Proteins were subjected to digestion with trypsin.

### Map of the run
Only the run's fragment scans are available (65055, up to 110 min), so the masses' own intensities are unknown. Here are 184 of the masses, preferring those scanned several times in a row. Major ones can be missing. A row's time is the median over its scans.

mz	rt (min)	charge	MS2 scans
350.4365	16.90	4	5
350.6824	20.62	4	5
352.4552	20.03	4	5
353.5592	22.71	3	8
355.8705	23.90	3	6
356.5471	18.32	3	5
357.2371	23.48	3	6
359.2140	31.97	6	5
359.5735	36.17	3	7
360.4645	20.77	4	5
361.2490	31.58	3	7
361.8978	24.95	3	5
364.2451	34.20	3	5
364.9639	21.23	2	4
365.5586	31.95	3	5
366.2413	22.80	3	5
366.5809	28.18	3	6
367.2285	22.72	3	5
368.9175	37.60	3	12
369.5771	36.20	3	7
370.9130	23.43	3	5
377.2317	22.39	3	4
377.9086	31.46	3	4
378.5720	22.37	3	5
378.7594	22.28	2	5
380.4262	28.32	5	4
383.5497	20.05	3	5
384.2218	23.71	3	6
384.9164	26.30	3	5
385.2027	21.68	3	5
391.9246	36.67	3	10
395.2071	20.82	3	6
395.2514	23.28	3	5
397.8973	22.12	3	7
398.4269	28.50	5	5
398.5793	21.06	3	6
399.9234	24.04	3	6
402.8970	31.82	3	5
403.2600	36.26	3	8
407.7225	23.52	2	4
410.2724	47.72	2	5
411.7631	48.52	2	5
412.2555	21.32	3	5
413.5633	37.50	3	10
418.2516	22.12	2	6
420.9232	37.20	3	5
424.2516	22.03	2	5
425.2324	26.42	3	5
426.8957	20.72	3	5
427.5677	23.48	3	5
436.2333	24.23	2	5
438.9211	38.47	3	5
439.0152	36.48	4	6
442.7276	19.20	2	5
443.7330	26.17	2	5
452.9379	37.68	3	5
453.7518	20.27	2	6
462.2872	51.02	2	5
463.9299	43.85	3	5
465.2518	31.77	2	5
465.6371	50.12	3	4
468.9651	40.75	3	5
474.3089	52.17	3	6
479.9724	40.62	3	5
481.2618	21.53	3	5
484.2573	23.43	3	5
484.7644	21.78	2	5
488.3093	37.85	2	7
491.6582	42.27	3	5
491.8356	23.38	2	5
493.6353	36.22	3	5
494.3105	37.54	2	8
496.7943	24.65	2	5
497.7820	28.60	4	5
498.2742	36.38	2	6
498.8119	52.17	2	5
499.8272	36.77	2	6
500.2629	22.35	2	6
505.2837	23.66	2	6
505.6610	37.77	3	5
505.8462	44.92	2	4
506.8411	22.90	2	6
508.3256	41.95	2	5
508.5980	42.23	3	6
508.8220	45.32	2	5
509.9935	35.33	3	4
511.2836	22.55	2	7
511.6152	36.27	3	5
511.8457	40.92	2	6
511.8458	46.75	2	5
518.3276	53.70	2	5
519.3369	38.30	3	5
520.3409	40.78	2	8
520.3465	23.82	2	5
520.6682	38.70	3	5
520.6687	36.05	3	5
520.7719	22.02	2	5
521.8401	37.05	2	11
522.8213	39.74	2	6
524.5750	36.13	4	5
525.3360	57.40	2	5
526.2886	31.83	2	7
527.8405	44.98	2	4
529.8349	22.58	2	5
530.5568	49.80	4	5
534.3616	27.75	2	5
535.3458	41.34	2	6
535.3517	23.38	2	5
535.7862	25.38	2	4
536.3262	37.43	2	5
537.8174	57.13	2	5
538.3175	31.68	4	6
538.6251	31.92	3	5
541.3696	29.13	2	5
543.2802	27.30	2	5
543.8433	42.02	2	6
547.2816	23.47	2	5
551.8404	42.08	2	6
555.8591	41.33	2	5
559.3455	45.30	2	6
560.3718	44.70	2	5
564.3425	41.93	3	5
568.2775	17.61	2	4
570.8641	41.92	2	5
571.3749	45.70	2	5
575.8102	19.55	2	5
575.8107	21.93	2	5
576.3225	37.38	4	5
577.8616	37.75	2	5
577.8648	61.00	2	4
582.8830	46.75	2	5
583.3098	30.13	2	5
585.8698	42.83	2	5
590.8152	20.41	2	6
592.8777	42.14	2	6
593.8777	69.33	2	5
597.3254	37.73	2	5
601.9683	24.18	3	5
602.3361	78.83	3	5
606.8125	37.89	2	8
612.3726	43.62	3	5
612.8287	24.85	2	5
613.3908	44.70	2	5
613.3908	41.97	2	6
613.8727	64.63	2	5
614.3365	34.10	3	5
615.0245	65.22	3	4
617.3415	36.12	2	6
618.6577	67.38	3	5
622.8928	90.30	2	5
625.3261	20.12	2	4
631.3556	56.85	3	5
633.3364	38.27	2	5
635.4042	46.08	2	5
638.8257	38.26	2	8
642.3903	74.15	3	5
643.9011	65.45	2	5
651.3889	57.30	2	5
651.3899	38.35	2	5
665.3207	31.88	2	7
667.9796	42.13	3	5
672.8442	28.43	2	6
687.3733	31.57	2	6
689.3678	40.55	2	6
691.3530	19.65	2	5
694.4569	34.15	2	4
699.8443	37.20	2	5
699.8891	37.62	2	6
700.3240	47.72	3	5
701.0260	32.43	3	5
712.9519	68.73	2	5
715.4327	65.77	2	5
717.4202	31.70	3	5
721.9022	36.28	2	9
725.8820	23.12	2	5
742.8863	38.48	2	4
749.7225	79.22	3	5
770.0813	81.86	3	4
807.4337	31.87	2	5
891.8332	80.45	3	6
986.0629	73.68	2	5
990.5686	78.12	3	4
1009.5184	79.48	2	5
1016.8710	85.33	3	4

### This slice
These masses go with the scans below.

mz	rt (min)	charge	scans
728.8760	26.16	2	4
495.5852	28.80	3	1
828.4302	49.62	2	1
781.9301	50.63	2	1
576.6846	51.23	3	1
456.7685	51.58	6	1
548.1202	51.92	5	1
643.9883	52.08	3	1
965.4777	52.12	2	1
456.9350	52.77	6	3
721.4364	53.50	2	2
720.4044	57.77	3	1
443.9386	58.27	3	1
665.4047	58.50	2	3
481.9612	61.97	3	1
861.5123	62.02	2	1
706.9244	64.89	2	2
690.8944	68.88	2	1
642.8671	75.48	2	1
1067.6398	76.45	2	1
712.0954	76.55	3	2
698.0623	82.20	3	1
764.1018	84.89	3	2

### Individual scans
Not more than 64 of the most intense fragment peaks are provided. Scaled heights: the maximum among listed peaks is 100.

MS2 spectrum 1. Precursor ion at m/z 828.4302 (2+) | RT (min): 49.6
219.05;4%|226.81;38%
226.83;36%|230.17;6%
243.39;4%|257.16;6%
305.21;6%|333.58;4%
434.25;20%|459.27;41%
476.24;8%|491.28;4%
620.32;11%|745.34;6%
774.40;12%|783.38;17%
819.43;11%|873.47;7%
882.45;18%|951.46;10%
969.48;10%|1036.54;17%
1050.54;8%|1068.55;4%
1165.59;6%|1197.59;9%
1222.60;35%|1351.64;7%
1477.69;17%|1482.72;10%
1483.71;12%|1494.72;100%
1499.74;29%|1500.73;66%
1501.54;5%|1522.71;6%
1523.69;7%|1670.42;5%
Peptide: (+304.21)-EGEYVSVEGQVR
Reliability: firm, 99%
Interpreted peaks: 459.27 [y4+], 1222.60 [y11+], 434.25 [b1+], 882.45 [b5+], 1036.54 [y9+], 783.38 [b4+], 774.40 [y7+], 819.43 [parent-H2O++], 620.32 [b3+], 969.48 [b6+], 951.46 [b6-H2O+], 1197.59 [b8+], 1050.54 [b7-H2O+], 873.47 [y8+], 257.16 [y2-NH3+], 305.21 [cleaved tag], 1165.59 [y10+], 1068.55 [b7+], 491.28 [b2+]

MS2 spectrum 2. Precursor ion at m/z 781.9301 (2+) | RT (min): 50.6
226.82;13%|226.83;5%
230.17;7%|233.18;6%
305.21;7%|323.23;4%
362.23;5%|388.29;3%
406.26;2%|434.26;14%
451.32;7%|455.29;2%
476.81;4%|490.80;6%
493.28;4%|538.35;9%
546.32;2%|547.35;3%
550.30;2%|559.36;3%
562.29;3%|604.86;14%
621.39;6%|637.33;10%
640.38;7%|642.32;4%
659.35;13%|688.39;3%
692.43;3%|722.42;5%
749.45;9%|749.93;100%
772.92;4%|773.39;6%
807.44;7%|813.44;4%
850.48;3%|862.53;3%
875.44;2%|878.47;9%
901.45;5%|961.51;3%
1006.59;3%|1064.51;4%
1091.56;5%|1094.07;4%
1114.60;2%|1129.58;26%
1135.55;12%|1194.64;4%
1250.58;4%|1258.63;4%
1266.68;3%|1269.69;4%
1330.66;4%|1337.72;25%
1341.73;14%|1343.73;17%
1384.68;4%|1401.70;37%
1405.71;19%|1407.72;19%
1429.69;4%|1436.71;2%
Peptide: (+304.21)-GMGSLGAM(+15.99)SK(+304.21)
Reliability: good, 90%
Interpreted peaks: 749.93 [parent-CH4SO++], 637.33 [b4+], 749.45 [y5-CH4SO+], 878.47 [b7+], 538.35 [y2+], 451.32 [y1+], 807.44 [b6+], 305.21 [cleaved tag], 362.23 [b1+], 493.28 [b2+], 772.92 [parent-H2O++], 813.44 [y5+], 961.51 [b8-CH4SO+], 1006.59 [y8-CH4SO+], 850.48 [a7+], 692.43 [y4-CH4SO+], 862.53 [y6-CH4SO+], 550.30 [b3+]

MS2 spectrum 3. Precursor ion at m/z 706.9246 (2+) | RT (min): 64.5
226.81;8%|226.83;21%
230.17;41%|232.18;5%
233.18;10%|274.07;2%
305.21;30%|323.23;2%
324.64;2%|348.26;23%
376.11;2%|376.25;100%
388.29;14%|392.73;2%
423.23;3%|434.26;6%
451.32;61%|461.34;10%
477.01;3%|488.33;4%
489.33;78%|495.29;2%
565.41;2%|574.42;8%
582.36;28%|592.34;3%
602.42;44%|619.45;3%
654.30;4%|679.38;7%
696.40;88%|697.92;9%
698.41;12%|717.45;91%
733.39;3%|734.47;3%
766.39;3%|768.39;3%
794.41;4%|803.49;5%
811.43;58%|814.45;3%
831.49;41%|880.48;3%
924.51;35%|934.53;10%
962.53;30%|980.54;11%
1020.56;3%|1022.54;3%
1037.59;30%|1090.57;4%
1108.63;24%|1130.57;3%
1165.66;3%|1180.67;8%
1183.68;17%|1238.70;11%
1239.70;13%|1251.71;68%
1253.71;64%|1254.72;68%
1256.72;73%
Peptide: (+304.21)-ALIDNMK(+304.21)
Reliability: firm, 99%
Interpreted peaks: 376.25 [b1+], 717.45 [b4+], 696.40 [y3+], 489.33 [b2+], 451.32 [y1+], 811.43 [y4+], 602.42 [b3+], 831.49 [b5+], 924.51 [y5+], 962.53 [b6+], 305.21 [cleaved tag], 1037.59 [y6+], 582.36 [y2+], 348.26 [a1+], 698.41 [parent-NH3++], 461.34 [a2+], 934.53 [a6+], 697.92 [parent-H2O++], 574.42 [a3+], 679.38 [y3-NH3+], 803.49 [a5+], 794.41 [y4-NH3+]

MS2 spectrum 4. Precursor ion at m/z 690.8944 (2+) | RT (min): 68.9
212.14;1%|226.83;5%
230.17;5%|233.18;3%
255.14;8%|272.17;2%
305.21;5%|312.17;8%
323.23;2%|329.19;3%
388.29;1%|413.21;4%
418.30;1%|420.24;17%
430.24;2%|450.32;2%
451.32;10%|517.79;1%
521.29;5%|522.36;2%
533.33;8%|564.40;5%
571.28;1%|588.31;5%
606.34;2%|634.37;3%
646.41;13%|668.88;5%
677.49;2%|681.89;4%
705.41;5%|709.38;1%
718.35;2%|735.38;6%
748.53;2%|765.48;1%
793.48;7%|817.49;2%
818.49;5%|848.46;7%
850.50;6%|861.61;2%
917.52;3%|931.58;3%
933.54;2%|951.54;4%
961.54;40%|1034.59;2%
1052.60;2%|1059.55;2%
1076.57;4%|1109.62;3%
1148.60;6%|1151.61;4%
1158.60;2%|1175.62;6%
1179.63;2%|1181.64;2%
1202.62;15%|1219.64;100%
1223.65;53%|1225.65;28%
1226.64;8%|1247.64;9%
Peptide: (+304.21)-DILFGTTGPR
Reliability: firm, 99%
Interpreted peaks: 961.54 [y9+], 420.24 [b1+], 646.41 [b3+], 312.17 [y3-NH3+], 255.14 [y2-NH3+], 533.33 [b2+], 848.46 [y8+], 793.48 [b4+], 735.38 [y7+], 850.50 [b5+], 588.31 [y6+], 305.21 [cleaved tag], 681.89 [parent-H2O++], 413.21 [y4-NH3+], 951.54 [b6+], 329.19 [y3+], 1109.62 [b8+], 272.17 [y2+], 430.24 [y4+], 933.54 [b6-H2O+], 718.35 [y7-NH3+], 1034.59 [b7-H2O+], 1052.60 [b7+], 571.28 [y6-NH3+], 765.48 [a4+]

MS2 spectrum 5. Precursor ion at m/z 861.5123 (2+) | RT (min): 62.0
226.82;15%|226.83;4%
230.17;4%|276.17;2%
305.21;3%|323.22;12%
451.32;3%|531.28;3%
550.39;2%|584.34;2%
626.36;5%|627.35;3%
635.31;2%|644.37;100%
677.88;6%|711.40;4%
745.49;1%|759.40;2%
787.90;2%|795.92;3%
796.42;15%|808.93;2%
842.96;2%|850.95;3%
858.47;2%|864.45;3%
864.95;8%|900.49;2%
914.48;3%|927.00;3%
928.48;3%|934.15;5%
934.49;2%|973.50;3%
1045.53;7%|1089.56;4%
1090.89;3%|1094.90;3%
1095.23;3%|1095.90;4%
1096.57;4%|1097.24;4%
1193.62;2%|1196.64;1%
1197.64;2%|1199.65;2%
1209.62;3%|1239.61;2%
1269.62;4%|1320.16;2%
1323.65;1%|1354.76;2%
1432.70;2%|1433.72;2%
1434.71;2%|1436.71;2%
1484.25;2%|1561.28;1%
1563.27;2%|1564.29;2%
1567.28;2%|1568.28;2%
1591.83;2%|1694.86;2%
Peptide: (+304.21)-AALEAGAHFVK(+304.21)
Reliability: tentative, 55%
Interpreted peaks: 627.35 [b10-H2O++], 451.32 [y1+], 305.21 [cleaved tag], 550.39 [y2+]

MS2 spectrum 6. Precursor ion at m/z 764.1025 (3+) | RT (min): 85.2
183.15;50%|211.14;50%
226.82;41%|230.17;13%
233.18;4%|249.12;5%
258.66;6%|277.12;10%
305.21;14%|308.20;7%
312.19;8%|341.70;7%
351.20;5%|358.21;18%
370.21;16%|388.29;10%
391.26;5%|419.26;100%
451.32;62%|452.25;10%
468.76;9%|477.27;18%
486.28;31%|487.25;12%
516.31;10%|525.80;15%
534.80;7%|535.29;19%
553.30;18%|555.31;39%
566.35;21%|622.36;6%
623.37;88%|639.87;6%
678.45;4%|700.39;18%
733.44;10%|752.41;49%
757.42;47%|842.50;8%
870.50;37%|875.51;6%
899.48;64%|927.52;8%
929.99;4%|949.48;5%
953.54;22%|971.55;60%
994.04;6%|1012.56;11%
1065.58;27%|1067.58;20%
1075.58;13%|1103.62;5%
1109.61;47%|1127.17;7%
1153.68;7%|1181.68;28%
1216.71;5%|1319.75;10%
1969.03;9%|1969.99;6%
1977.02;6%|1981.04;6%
Peptide: (+304.21)-NPPSGITPLPLFEGDK(+304.21)
Reliability: firm, 99%
Interpreted peaks: 419.26 [b1+], 623.37 [y3+], 899.48 [y5+], 451.32 [y1+], 971.55 [b7+], 183.15 [internal PL-CO], 211.14 [internal PL], 752.41 [y4+], 757.42 [b5+], 1109.61 [y7+], 555.31 [y7++], 870.50 [b6+], 1181.68 [b9+], 953.54 [b7-H2O+], 566.35 [y2+], 553.30 [internal PPSGIT], 700.39 [b4+], 358.21 [internal PLF], 305.21 [cleaved tag], 1012.56 [y6+], 516.31 [b2+], 452.25 [internal PPSGI], 1319.75 [y9+], 277.12 [internal FE], 927.52 [y15-H2O++], 842.50 [a6+], 312.19 [y3++], 308.20 [internal PLP], 1153.68 [a9+], 391.26 [a1+], 249.12 [internal FE-CO]

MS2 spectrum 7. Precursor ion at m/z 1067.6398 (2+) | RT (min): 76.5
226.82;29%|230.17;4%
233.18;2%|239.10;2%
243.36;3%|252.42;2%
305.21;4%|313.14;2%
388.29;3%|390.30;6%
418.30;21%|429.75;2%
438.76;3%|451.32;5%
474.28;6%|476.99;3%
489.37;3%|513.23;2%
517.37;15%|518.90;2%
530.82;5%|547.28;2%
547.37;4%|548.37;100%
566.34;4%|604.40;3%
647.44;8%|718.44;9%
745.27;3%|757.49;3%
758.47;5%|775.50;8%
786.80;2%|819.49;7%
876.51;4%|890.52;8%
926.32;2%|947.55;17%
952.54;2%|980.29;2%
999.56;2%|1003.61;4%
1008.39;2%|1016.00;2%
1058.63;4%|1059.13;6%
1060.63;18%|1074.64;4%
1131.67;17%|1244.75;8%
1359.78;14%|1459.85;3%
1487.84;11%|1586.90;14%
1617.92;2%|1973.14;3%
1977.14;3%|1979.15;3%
Peptide: (+304.21)-IVSNTGALALDQVPK(+304.21)
Reliability: firm, 99%
Interpreted peaks: 548.37 [y2+], 418.30 [b1+], 1060.63 [b8+], 1131.67 [b9+], 947.55 [b7+], 517.37 [b2+], 1359.78 [b11+], 1586.90 [b13+], 1487.84 [b12+], 718.44 [b4+], 647.44 [y3+], 775.50 [y4+], 890.52 [y5+], 1244.75 [b10+], 819.49 [b5+], 390.30 [a1+], 1059.13 [parent-NH3++], 451.32 [y1+], 758.47 [y4-NH3+], 305.21 [cleaved tag], 1003.61 [y6+], 1074.64 [y7+], 1058.63 [parent-H2O++], 876.51 [b6+], 604.40 [b3+], 1459.85 [a12+], 757.49 [y4-H2O+], 489.37 [a2+], 1617.92 [y13+]

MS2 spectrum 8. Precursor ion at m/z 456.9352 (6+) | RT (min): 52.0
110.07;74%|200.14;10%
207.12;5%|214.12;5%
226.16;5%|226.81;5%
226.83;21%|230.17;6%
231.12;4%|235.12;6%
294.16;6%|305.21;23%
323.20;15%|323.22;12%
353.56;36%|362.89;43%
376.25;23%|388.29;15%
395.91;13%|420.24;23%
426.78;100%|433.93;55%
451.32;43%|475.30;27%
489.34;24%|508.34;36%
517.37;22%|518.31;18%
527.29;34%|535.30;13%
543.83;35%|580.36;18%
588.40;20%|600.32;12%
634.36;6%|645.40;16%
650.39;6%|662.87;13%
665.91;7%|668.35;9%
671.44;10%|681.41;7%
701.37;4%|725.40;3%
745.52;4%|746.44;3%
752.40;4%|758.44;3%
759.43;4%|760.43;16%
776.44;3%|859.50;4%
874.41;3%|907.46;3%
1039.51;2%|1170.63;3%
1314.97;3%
Peptide: (+304.21)-N(+0.98)K(+304.21)PHVNIGTIGHVDHGK(+304.21)
Reliability: firm, 99%
Interpreted peaks: 426.78 [b2++], 110.07 [immonium H], 433.93 [b6+++], 362.89 [b4+++], 451.32 [y1+], 508.34 [y2+], 543.83 [b4++], 527.29 [y7++], 475.30 [b3++], 420.24 [b1+], 305.21 [cleaved tag], 760.43 [y4+], 645.40 [y3+], 323.20 [y3++], 662.87 [y10++], 395.91 [b5+++], 634.36 [y9++], 650.39 [b6++], 294.16 [internal GHV], 235.12 [internal PH], 226.16 [y1++], 214.12 [internal VN], 207.12 [internal PH-CO], 859.50 [y5+], 776.44 [y12++]

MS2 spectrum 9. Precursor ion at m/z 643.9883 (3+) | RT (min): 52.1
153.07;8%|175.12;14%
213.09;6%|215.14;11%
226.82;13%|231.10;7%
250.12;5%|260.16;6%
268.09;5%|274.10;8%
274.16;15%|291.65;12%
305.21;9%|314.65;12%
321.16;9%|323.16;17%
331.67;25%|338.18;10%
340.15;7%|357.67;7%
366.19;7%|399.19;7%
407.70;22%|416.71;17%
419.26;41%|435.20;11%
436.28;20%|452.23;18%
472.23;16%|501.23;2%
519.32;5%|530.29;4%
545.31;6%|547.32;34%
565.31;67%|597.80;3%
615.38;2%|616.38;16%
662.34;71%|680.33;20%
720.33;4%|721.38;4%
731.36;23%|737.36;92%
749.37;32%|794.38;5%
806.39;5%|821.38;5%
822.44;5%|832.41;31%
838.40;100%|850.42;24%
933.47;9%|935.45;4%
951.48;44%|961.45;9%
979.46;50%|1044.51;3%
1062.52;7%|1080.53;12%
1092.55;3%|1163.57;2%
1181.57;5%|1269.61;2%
Peptide: (+304.21)-NQDSTELTGDINYR
Reliability: firm, 99%
Interpreted peaks: 838.40 [y7+], 737.36 [y6+], 662.34 [b3+], 565.31 [y4+], 979.46 [b6+], 951.48 [y8+], 419.26 [b1+], 547.32 [b2+], 749.37 [b4+], 832.41 [b5-H2O+], 850.42 [b5+], 731.36 [b4-H2O+], 680.33 [y5+], 452.23 [y3+], 175.12 [y1+], 1080.53 [y9+], 435.20 [y3-NH3+], 215.14 [internal LT], 338.18 [y2+], 933.47 [y8-H2O+], 321.16 [y2-NH3+], 305.21 [cleaved tag], 961.45 [b6-H2O+], 274.10 [internal TGD], 1062.52 [y9-H2O+], 231.10 [internal TE], 213.09 [internal TE-H2O], 1181.57 [y10+], 821.38 [y7-NH3+], 519.32 [a2+], 721.38 [a4+], 720.33 [y6-NH3+], 530.29 [b2-NH3+], 1092.55 [b7+], 1163.57 [y10-H2O+]

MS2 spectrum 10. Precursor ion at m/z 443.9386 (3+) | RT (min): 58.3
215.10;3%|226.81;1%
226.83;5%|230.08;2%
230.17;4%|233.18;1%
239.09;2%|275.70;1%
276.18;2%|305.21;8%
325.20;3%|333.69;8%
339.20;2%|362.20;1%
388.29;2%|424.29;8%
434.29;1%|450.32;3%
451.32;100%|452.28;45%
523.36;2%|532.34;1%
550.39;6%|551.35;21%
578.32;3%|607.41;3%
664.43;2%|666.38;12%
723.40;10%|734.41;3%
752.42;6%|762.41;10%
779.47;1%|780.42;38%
Peptide: (+304.21)-FVDGGVK(+304.21)
Reliability: firm, 99%
Interpreted peaks: 451.32 [y1+], 452.28 [b1+], 780.42 [b5+], 551.35 [b2+], 666.38 [b3+], 762.41 [b5-H2O+], 723.40 [b4+], 424.29 [a1+], 305.21 [cleaved tag], 550.39 [y2+], 752.42 [a5+], 607.41 [y3+], 215.10 [internal VD], 523.36 [a2+], 664.43 [y4+], 230.08 [internal DGG], 275.70 [y2++], 434.29 [y1-NH3+]

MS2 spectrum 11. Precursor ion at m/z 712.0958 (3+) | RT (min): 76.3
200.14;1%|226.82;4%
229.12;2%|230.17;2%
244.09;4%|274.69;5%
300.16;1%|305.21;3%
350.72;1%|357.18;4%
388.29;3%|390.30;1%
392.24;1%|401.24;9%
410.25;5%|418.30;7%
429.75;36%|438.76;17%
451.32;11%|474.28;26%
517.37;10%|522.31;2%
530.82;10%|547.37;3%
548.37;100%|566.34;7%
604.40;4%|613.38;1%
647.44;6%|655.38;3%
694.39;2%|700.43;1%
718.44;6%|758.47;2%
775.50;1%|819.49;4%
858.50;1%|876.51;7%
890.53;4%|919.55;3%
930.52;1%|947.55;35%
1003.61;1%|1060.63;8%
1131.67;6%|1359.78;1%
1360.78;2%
Same neutral mass as scan 7, at another charge and at about the same time. The peaks in common include that scan's b9+, b11+, y1+, y2+, y3+, y4+, y5+ and y6+.
Peptide: (+304.21)-IVSNTGALALDQVPK(+304.21)
Reliability: firm, 99%
Interpreted peaks: 548.37 [y2+], 947.55 [b7+], 451.32 [y1+], 517.37 [b2+], 1060.63 [b8+], 876.51 [b6+], 418.30 [b1+], 1131.67 [b9+], 718.44 [b4+], 647.44 [y3+], 274.69 [y2++], 604.40 [b3+], 819.49 [b5+], 890.53 [y5+], 244.09 [internal DQ], 357.18 [internal LDQ], 305.21 [cleaved tag], 919.55 [a7+], 758.47 [y4-NH3+], 1360.78 [b11+ M+1], 229.12 [internal LD], 1359.78 [b11+], 300.16 [internal ALD], 700.43 [b4-H2O+], 930.52 [b7-NH3+], 775.50 [y4+], 1003.61 [y6+], 858.50 [b6-H2O+], 390.30 [a1+]

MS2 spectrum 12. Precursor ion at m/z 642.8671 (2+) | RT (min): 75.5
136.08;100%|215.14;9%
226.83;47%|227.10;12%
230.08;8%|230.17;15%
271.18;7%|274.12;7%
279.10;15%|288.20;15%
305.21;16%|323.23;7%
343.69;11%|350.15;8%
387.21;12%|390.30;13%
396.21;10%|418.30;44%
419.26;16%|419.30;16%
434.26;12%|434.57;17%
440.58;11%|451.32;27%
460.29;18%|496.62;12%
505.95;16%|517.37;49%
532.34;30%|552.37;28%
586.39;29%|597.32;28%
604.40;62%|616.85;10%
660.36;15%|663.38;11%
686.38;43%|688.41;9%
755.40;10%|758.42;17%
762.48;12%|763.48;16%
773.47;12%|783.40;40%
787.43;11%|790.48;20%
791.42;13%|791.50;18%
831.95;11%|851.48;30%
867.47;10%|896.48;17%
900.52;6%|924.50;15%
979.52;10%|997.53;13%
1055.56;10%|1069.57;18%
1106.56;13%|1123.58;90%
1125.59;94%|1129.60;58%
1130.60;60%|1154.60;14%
Peptide: (+304.21)-EYWLTIR
Reliability: good, 95%
Interpreted peaks: 136.08 [immonium Y], 783.40 [b3+], 851.48 [y6+], 597.32 [b2+], 896.48 [b4+], 305.21 [cleaved tag], 288.20 [y2+], 997.53 [b5+], 434.26 [b1+], 755.40 [a3+], 979.52 [b5-H2O+], 688.41 [y5+], 271.18 [y2-NH3+]

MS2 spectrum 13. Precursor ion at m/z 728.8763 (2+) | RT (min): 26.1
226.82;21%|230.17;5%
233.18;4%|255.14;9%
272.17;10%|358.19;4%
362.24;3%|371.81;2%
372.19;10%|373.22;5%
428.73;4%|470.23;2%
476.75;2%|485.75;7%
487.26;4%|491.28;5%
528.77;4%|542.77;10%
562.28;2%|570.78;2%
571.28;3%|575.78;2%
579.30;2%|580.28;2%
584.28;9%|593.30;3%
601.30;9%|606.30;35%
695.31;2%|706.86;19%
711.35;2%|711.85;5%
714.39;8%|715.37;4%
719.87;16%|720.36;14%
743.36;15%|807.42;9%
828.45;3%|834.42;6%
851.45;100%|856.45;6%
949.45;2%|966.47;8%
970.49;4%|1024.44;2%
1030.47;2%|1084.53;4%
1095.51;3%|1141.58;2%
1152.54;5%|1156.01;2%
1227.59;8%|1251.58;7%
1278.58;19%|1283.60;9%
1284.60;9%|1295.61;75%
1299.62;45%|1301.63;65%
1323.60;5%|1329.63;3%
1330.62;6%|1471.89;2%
Peptide: (+304.21)-GEDHINNTPR
Reliability: firm, 99%
Interpreted peaks: 851.45 [y7+], 606.30 [b3+], 719.87 [parent-H2O++], 743.36 [b4+], 720.36 [parent-NH3++], 542.77 [b7++], 272.17 [y2+], 601.30 [y5+], 584.28 [y5-NH3+], 255.14 [y2-NH3+], 714.39 [y6+], 966.47 [y8+], 485.75 [b6++], 856.45 [b5+], 834.42 [y7-NH3+], 491.28 [b2+], 373.22 [y3+], 487.26 [y4+], 1084.53 [b7+], 428.73 [b5++], 970.49 [b6+], 715.37 [a4+], 362.24 [b1+], 1095.51 [y9+], 593.30 [b8++], 828.45 [a5+], 949.45 [y8-NH3+], 470.23 [y4-NH3+], 476.75 [b6-H2O++]

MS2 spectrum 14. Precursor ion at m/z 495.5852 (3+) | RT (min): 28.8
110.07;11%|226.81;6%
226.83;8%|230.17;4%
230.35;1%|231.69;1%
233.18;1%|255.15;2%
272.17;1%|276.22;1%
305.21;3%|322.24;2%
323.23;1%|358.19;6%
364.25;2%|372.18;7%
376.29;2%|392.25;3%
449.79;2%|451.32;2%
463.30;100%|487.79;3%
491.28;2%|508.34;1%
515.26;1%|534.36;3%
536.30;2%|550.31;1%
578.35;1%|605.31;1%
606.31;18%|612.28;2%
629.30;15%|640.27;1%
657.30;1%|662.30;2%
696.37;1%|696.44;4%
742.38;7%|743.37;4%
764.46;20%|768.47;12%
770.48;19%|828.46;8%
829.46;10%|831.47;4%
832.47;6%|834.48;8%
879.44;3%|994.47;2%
Compared with scan 13, this peptide measures about 28.00 Da heavier. The peaks in common include that scan's b2+, b3+, b4+ and y2+. Shifted by that mass: scan 13's y4+ to 515.26, y5+ to 629.30, y6+ to 742.38, y7+ to 879.44, y8+ to 994.47.
Peptide: (+304.21)-GEDHINNT(+27.99)PR
Reliability: good, 90%
Interpreted peaks: 606.31 [b3+], 629.30 [y5+], 110.07 [immonium H], 372.18 [b4++], 742.38 [y6+], 743.37 [b4+], 305.21 [cleaved tag], 879.44 [y7+], 491.28 [b2+], 255.15 [y2-NH3+], 612.28 [y5-NH3+], 994.47 [y8+], 272.17 [y2+], 515.26 [y4+]

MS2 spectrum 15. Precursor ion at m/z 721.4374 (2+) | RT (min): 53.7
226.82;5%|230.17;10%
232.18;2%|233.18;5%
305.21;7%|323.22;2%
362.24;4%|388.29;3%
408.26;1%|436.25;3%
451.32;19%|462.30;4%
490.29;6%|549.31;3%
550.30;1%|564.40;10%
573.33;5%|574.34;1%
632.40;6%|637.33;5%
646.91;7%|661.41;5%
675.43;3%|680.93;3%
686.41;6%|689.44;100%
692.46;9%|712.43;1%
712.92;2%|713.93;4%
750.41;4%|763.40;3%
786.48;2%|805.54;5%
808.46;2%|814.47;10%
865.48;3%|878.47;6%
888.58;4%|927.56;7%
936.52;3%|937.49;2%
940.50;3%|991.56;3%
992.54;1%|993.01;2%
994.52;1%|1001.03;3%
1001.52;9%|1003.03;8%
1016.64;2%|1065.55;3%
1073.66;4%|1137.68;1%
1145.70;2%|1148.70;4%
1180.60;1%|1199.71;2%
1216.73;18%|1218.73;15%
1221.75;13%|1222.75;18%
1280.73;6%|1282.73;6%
Peptide: (+304.21)-GQM(+15.99)IQLK(+304.21)
Reliability: firm, 99%
Interpreted peaks: 689.44 [parent-CH4SO++], 451.32 [y1+], 814.47 [b5-CH4SO+], 564.40 [y2+], 692.46 [y3+], 305.21 [cleaved tag], 927.56 [b6-CH4SO+], 490.29 [b2+], 878.47 [b5+], 686.41 [b4-CH4SO+], 805.54 [y4+], 637.33 [b3+], 573.33 [b3-CH4SO+], 362.24 [b1+], 888.58 [y5-CH4SO+], 750.41 [b4+], 462.30 [a2+], 991.56 [b6+], 675.43 [y3-NH3+], 1016.64 [y6-CH4SO+], 712.92 [parent-NH3++], 712.43 [parent-H2O++]
Apparently also in the isolation window: (+304.21)-MNK(+304.21)DEAGGNWK(+304.21), 3+, precursor 721.40. Ions: 550.30 [b2+], 808.46 [y4+], 865.48 [y5+], 936.52 [y6+], 1180.60 [y8+]

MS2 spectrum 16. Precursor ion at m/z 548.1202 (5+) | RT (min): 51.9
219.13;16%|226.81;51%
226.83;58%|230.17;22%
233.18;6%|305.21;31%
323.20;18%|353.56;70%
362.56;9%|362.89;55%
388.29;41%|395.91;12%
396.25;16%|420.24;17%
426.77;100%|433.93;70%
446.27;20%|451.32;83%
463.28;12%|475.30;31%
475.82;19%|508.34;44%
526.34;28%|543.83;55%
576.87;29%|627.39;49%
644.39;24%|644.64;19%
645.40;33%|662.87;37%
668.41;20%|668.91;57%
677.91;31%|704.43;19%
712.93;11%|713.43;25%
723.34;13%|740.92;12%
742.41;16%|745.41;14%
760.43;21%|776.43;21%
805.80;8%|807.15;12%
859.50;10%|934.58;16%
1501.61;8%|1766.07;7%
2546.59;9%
Same neutral mass as scan 8, at another charge and at about the same time. Recurring here: that scan's y1+, y2+, y3+, y3++, y4+, y5+, y10++ and y12++.
Peptide: (+304.21)-N(+0.98)K(+304.21)PHVNIGTIGHVDHGK(+304.21)
Reliability: firm, 99%
Interpreted peaks: 426.77 [b2++], 451.32 [y1+], 433.93 [b6+++], 362.89 [b4+++], 543.83 [b4++], 627.39 [y3-H2O+], 508.34 [y2+], 662.87 [y10++], 645.40 [y3+], 305.21 [cleaved tag], 475.30 [b3++], 760.43 [y4+], 776.43 [y12++], 323.20 [y3++], 420.24 [b1+], 742.41 [y4-H2O+], 396.25 [b5+++ M+1], 395.91 [b5+++], 859.50 [y5+]

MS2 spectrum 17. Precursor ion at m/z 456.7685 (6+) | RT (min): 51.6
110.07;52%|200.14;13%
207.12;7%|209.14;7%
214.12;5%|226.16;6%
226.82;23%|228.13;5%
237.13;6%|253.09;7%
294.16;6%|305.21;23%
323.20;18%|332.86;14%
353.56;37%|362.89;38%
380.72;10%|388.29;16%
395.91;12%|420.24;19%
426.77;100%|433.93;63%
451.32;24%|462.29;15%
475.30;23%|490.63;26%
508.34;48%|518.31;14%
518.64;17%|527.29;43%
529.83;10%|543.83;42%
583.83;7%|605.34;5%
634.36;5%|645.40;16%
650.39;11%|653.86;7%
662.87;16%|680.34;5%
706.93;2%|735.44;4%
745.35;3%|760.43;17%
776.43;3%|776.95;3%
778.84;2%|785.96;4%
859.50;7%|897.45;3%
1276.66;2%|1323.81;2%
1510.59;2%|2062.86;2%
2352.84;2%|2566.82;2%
Compared with scan 16, this peptide measures about 1.00 Da lighter. Shared peaks include scan 16's y1+, y2+, y3+, y3++, y4+, y5+, y10++ and y12++.
Peptide: (+304.21)-NK(+304.21)PHVNIGTIGHVDHGK(+304.21)
Reliability: firm, 99%
Interpreted peaks: 110.07 [immonium H], 508.34 [y2+], 527.29 [y7++], 451.32 [y1+], 305.21 [cleaved tag], 323.20 [y3++], 760.43 [y4+], 662.87 [y10++], 645.40 [y3+], 332.86 [y6+++], 380.72 [y4++], 583.83 [y8++], 653.86 [y10-H2O++], 859.50 [y5+], 226.16 [y1++], 294.16 [internal GHV], 634.36 [y9++], 776.43 [y12++], 776.95 [b9-NH3++]

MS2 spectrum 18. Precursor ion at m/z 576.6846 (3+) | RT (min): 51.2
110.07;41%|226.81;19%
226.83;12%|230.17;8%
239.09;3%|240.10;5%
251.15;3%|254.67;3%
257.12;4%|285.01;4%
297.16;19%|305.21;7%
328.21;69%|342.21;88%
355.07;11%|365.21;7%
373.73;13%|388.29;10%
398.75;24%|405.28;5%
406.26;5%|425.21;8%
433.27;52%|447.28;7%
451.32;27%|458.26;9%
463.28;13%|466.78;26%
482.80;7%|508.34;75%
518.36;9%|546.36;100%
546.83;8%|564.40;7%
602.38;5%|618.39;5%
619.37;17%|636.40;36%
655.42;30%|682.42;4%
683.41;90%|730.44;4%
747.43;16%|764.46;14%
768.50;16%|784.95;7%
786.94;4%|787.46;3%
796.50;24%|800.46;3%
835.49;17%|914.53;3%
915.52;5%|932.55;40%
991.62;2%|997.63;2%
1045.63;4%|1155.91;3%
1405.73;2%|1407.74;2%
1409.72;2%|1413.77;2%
Peptide: (+304.21)-QLHLPAQQGK(+304.21)
Reliability: firm, 99%
Interpreted peaks: 546.36 [b2+], 683.41 [b3+], 342.21 [b3++], 508.34 [y2+], 433.27 [b1+], 110.07 [immonium H], 932.55 [y6+], 636.40 [y3+], 655.42 [a3+], 451.32 [y1+], 466.78 [y6++], 796.50 [b4+], 398.75 [b4++], 297.16 [internal PAQ], 835.49 [y5+], 619.37 [y3-NH3+], 747.43 [y4-NH3+], 768.50 [a4+], 764.46 [y4+], 458.26 [y6-NH3++], 518.36 [a2+], 546.83 [b7++], 425.21 [internal PAQQ], 305.21 [cleaved tag], 482.80 [b6++], 447.28 [b5++], 618.39 [y3-H2O+], 915.52 [y6-NH3+], 405.28 [a1+], 257.12 [internal QQ], 1045.63 [y7+], 254.67 [y2++], 251.15 [internal LH]

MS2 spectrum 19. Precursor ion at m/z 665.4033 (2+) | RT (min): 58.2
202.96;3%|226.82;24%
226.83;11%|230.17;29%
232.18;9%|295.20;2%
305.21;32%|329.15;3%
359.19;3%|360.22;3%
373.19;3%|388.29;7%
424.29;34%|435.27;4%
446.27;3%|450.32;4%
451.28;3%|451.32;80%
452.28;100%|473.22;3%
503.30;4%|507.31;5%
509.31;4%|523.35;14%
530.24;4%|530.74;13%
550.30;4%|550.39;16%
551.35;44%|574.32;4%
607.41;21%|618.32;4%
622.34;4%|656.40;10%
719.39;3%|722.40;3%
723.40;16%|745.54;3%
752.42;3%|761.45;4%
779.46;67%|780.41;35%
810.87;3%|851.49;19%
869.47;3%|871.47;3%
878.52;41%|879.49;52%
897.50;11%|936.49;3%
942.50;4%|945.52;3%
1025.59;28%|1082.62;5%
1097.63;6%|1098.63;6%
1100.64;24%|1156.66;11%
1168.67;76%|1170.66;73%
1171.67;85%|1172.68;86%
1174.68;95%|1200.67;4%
Same neutral mass as scan 10, at another charge and at about the same time. Recurring here: that scan's b1+, b2+, b4+, b5+, y1+, y2+ and y3+.
Peptide: (+304.21)-FVDGGVK(+304.21)
Reliability: firm, 98%
Interpreted peaks: 452.28 [b1+], 451.32 [y1+], 779.46 [y5+], 879.49 [b6+], 551.35 [b2+], 878.52 [y6+], 780.41 [b5+], 424.29 [a1+], 305.21 [cleaved tag], 607.41 [y3+], 851.49 [a6+], 550.39 [y2+], 723.40 [b4+], 523.35 [a2+], 656.40 [parent-H2O++], 761.45 [y5-H2O+], 329.15 [internal VDGG], 752.42 [a5+]

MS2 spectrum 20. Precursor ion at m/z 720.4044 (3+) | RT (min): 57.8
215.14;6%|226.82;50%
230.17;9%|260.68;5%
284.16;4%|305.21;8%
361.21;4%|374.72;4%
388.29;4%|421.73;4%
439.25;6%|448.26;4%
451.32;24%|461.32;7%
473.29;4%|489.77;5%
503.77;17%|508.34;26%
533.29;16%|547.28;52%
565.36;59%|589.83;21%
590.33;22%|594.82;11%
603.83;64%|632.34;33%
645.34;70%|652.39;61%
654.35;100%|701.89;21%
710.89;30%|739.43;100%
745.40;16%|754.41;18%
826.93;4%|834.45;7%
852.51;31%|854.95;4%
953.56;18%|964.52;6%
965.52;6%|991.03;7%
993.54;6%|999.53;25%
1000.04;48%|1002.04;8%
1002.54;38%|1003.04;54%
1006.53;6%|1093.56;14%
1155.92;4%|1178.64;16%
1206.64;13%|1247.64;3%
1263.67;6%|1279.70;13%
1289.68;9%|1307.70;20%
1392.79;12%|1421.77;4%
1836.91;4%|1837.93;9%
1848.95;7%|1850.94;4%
Peptide: (+304.21)-RSPMTESLTLSSGGK(+304.21)
Reliability: firm, 99%
Interpreted peaks: 654.35 [b9++], 739.43 [y5+], 645.34 [b9-H2O++], 603.83 [b8++], 652.39 [y4+], 565.36 [y3+], 547.28 [b7++], 852.51 [y6+], 710.89 [b10++], 508.34 [y2+], 451.32 [y1+], 701.89 [b10-H2O++], 1307.70 [b9+], 953.56 [y7+], 754.41 [b11++], 503.77 [b6++], 1178.64 [a8+], 745.40 [b11-H2O++], 1093.56 [b7+], 1279.70 [a9+], 1206.64 [b8+], 594.82 [b8-H2O++], 1289.68 [b9-H2O+], 305.21 [cleaved tag], 461.32 [b1+], 215.14 [internal LT], 1006.53 [b6+], 439.25 [b5++], 361.21 [y5-H2O++], 854.95 [b14++]

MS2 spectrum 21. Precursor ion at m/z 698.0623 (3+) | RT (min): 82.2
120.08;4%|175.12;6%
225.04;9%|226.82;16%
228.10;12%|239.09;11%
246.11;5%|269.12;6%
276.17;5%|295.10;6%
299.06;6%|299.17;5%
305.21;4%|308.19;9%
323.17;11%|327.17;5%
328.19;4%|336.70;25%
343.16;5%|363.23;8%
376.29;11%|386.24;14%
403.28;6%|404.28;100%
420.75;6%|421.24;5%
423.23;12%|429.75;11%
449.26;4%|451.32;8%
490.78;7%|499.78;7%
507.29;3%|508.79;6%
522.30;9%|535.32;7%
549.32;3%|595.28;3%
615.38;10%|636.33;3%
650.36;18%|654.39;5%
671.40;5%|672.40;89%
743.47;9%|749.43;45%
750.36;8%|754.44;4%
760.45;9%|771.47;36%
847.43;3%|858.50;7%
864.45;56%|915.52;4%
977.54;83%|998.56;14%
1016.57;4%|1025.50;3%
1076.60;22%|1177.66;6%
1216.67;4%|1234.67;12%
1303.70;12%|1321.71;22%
Peptide: (+304.21)-VPNGVSGTVIDVQVFTR
Reliability: firm, 99%
Interpreted peaks: 404.28 [b1+], 672.40 [b4+], 977.54 [y8+], 864.45 [y7+], 749.43 [y6+], 771.47 [b5+], 1321.71 [y12+], 1076.60 [y9+], 650.36 [y5+], 998.56 [b8-H2O+], 423.23 [y3+], 1303.70 [y12-H2O+], 1234.67 [y11+], 228.10 [internal SGT-H2O], 376.29 [a1+], 615.38 [b3+], 522.30 [y4+], 743.47 [a5+], 858.50 [b6+], 1177.66 [y10+], 175.12 [y1+], 269.12 [internal PNG], 276.17 [y2+], 246.11 [internal SGT], 343.16 [internal DVQ], 654.39 [b4-H2O+], 754.44 [b5-NH3+], 328.19 [internal VID], 1216.67 [y11-H2O+], 1016.57 [b8+], 120.08 [immonium F], 305.21 [cleaved tag], 915.52 [b7+], 847.43 [y7-NH3+]

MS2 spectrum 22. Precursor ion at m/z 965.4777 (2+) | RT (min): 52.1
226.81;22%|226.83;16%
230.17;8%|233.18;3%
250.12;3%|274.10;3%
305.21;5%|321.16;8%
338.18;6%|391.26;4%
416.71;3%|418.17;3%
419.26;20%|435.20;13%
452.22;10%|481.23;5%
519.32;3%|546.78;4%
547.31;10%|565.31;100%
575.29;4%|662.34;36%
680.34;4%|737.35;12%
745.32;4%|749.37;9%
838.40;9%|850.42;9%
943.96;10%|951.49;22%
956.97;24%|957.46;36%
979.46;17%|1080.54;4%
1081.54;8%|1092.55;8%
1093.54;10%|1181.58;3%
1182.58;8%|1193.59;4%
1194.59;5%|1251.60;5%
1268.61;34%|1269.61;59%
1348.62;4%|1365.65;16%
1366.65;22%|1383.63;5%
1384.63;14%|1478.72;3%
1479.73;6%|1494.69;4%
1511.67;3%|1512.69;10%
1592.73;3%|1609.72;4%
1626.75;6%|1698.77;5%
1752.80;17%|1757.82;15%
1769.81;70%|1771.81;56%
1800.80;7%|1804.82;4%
The same neutral mass as scan 9, in a different charge state and at about the same time. Shared peaks include that scan's y3+, y4+, y5+, y6+, y7+, y8+, y9+ and y10+.
Peptide: (+304.21)-NQDSTELTGDINYR
Reliability: firm, 99%
Interpreted peaks: 565.31 [y4+], 957.46 [parent-NH3++ M+1], 662.34 [b3+], 1268.61 [y11+], 956.97 [parent-NH3++], 1366.65 [b10+ M+1], 951.49 [y8+], 419.26 [b1+], 979.46 [b6+], 1365.65 [b10+], 435.20 [y3-NH3+], 737.35 [y6+], 1093.54 [b7+ M+1], 452.22 [y3+], 547.31 [b2+], 838.40 [y7+], 749.37 [b4+], 850.42 [b5+], 321.16 [y2-NH3+], 1092.55 [b7+], 338.18 [y2+], 305.21 [cleaved tag], 1194.59 [b8+ M+1], 1383.63 [y12+], 1080.54 [y9+], 391.26 [a1+], 1193.59 [b8+], 680.34 [y5+], 1348.62 [b10-NH3+], 274.10 [internal TGD], 1181.58 [y10+], 1478.72 [b11+], 519.32 [a2+]

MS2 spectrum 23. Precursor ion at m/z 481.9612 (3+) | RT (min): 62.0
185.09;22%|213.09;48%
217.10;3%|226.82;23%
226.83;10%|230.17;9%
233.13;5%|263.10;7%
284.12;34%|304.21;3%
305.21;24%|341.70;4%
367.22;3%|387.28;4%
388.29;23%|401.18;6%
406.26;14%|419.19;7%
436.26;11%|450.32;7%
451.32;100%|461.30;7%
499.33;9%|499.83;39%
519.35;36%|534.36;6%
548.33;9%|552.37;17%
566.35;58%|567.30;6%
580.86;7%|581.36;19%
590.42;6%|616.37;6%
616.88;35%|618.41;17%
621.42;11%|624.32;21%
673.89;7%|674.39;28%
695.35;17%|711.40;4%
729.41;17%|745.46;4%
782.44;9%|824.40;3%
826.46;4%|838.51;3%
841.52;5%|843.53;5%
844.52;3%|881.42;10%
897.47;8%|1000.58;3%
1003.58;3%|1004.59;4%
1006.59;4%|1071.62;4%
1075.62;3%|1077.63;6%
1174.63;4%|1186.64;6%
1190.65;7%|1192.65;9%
Peptide: (+304.21)-TLVPYDK(+304.21)
Reliability: firm, 99%
Interpreted peaks: 451.32 [y1+], 566.35 [y2+], 519.35 [b2+], 305.21 [cleaved tag], 618.41 [b3+], 729.41 [y3+], 406.26 [b1+], 548.33 [y2-H2O+], 590.42 [a3+], 826.46 [y4+], 711.40 [y3-H2O+]
Apparently also in the isolation window: (+304.21)-MMGAEGLK(+304.21), 3+, precursor 482.28. Ions: 567.30 [b2+], 621.42 [y3+], 624.32 [b3+], 695.35 [b4+], 824.40 [b5+], 881.42 [b6+]

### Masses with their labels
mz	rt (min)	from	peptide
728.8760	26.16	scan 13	(+304.21)-GEDHINNTPR
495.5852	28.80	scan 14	(+304.21)-GEDHINNT(+27.99)PR
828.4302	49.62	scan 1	(+304.21)-EGEYVSVEGQVR
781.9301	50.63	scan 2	(+304.21)-GMGSLGAM(+15.99)SK(+304.21)
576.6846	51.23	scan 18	(+304.21)-QLHLPAQQGK(+304.21)
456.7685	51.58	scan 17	(+304.21)-NK(+304.21)PHVNIGTIGHVDHGK(+304.21)
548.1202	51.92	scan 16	(+304.21)-N(+0.98)K(+304.21)PHVNIGTIGHVDHGK(+304.21)
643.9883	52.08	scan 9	(+304.21)-NQDSTELTGDINYR
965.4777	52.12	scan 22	(+304.21)-NQDSTELTGDINYR
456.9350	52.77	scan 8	(+304.21)-N(+0.98)K(+304.21)PHVNIGTIGHVDHGK(+304.21)
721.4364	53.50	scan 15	(+304.21)-GQM(+15.99)IQLK(+304.21)
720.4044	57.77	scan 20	(+304.21)-RSPMTESLTLSSGGK(+304.21)
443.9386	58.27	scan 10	(+304.21)-FVDGGVK(+304.21)
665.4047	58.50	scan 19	(+304.21)-FVDGGVK(+304.21)
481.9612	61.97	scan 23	(+304.21)-TLVPYDK(+304.21)
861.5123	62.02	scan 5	(+304.21)-AALEAGAHFVK(+304.21) (uncertain)
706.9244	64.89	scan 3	(+304.21)-ALIDNMK(+304.21)
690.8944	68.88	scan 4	(+304.21)-DILFGTTGPR
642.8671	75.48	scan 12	(+304.21)-EYWLTIR
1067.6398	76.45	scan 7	(+304.21)-IVSNTGALALDQVPK(+304.21)
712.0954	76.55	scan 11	(+304.21)-IVSNTGALALDQVPK(+304.21)
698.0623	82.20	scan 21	(+304.21)-VPNGVSGTVIDVQVFTR
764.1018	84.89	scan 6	(+304.21)-NPPSGITPLPLFEGDK(+304.21)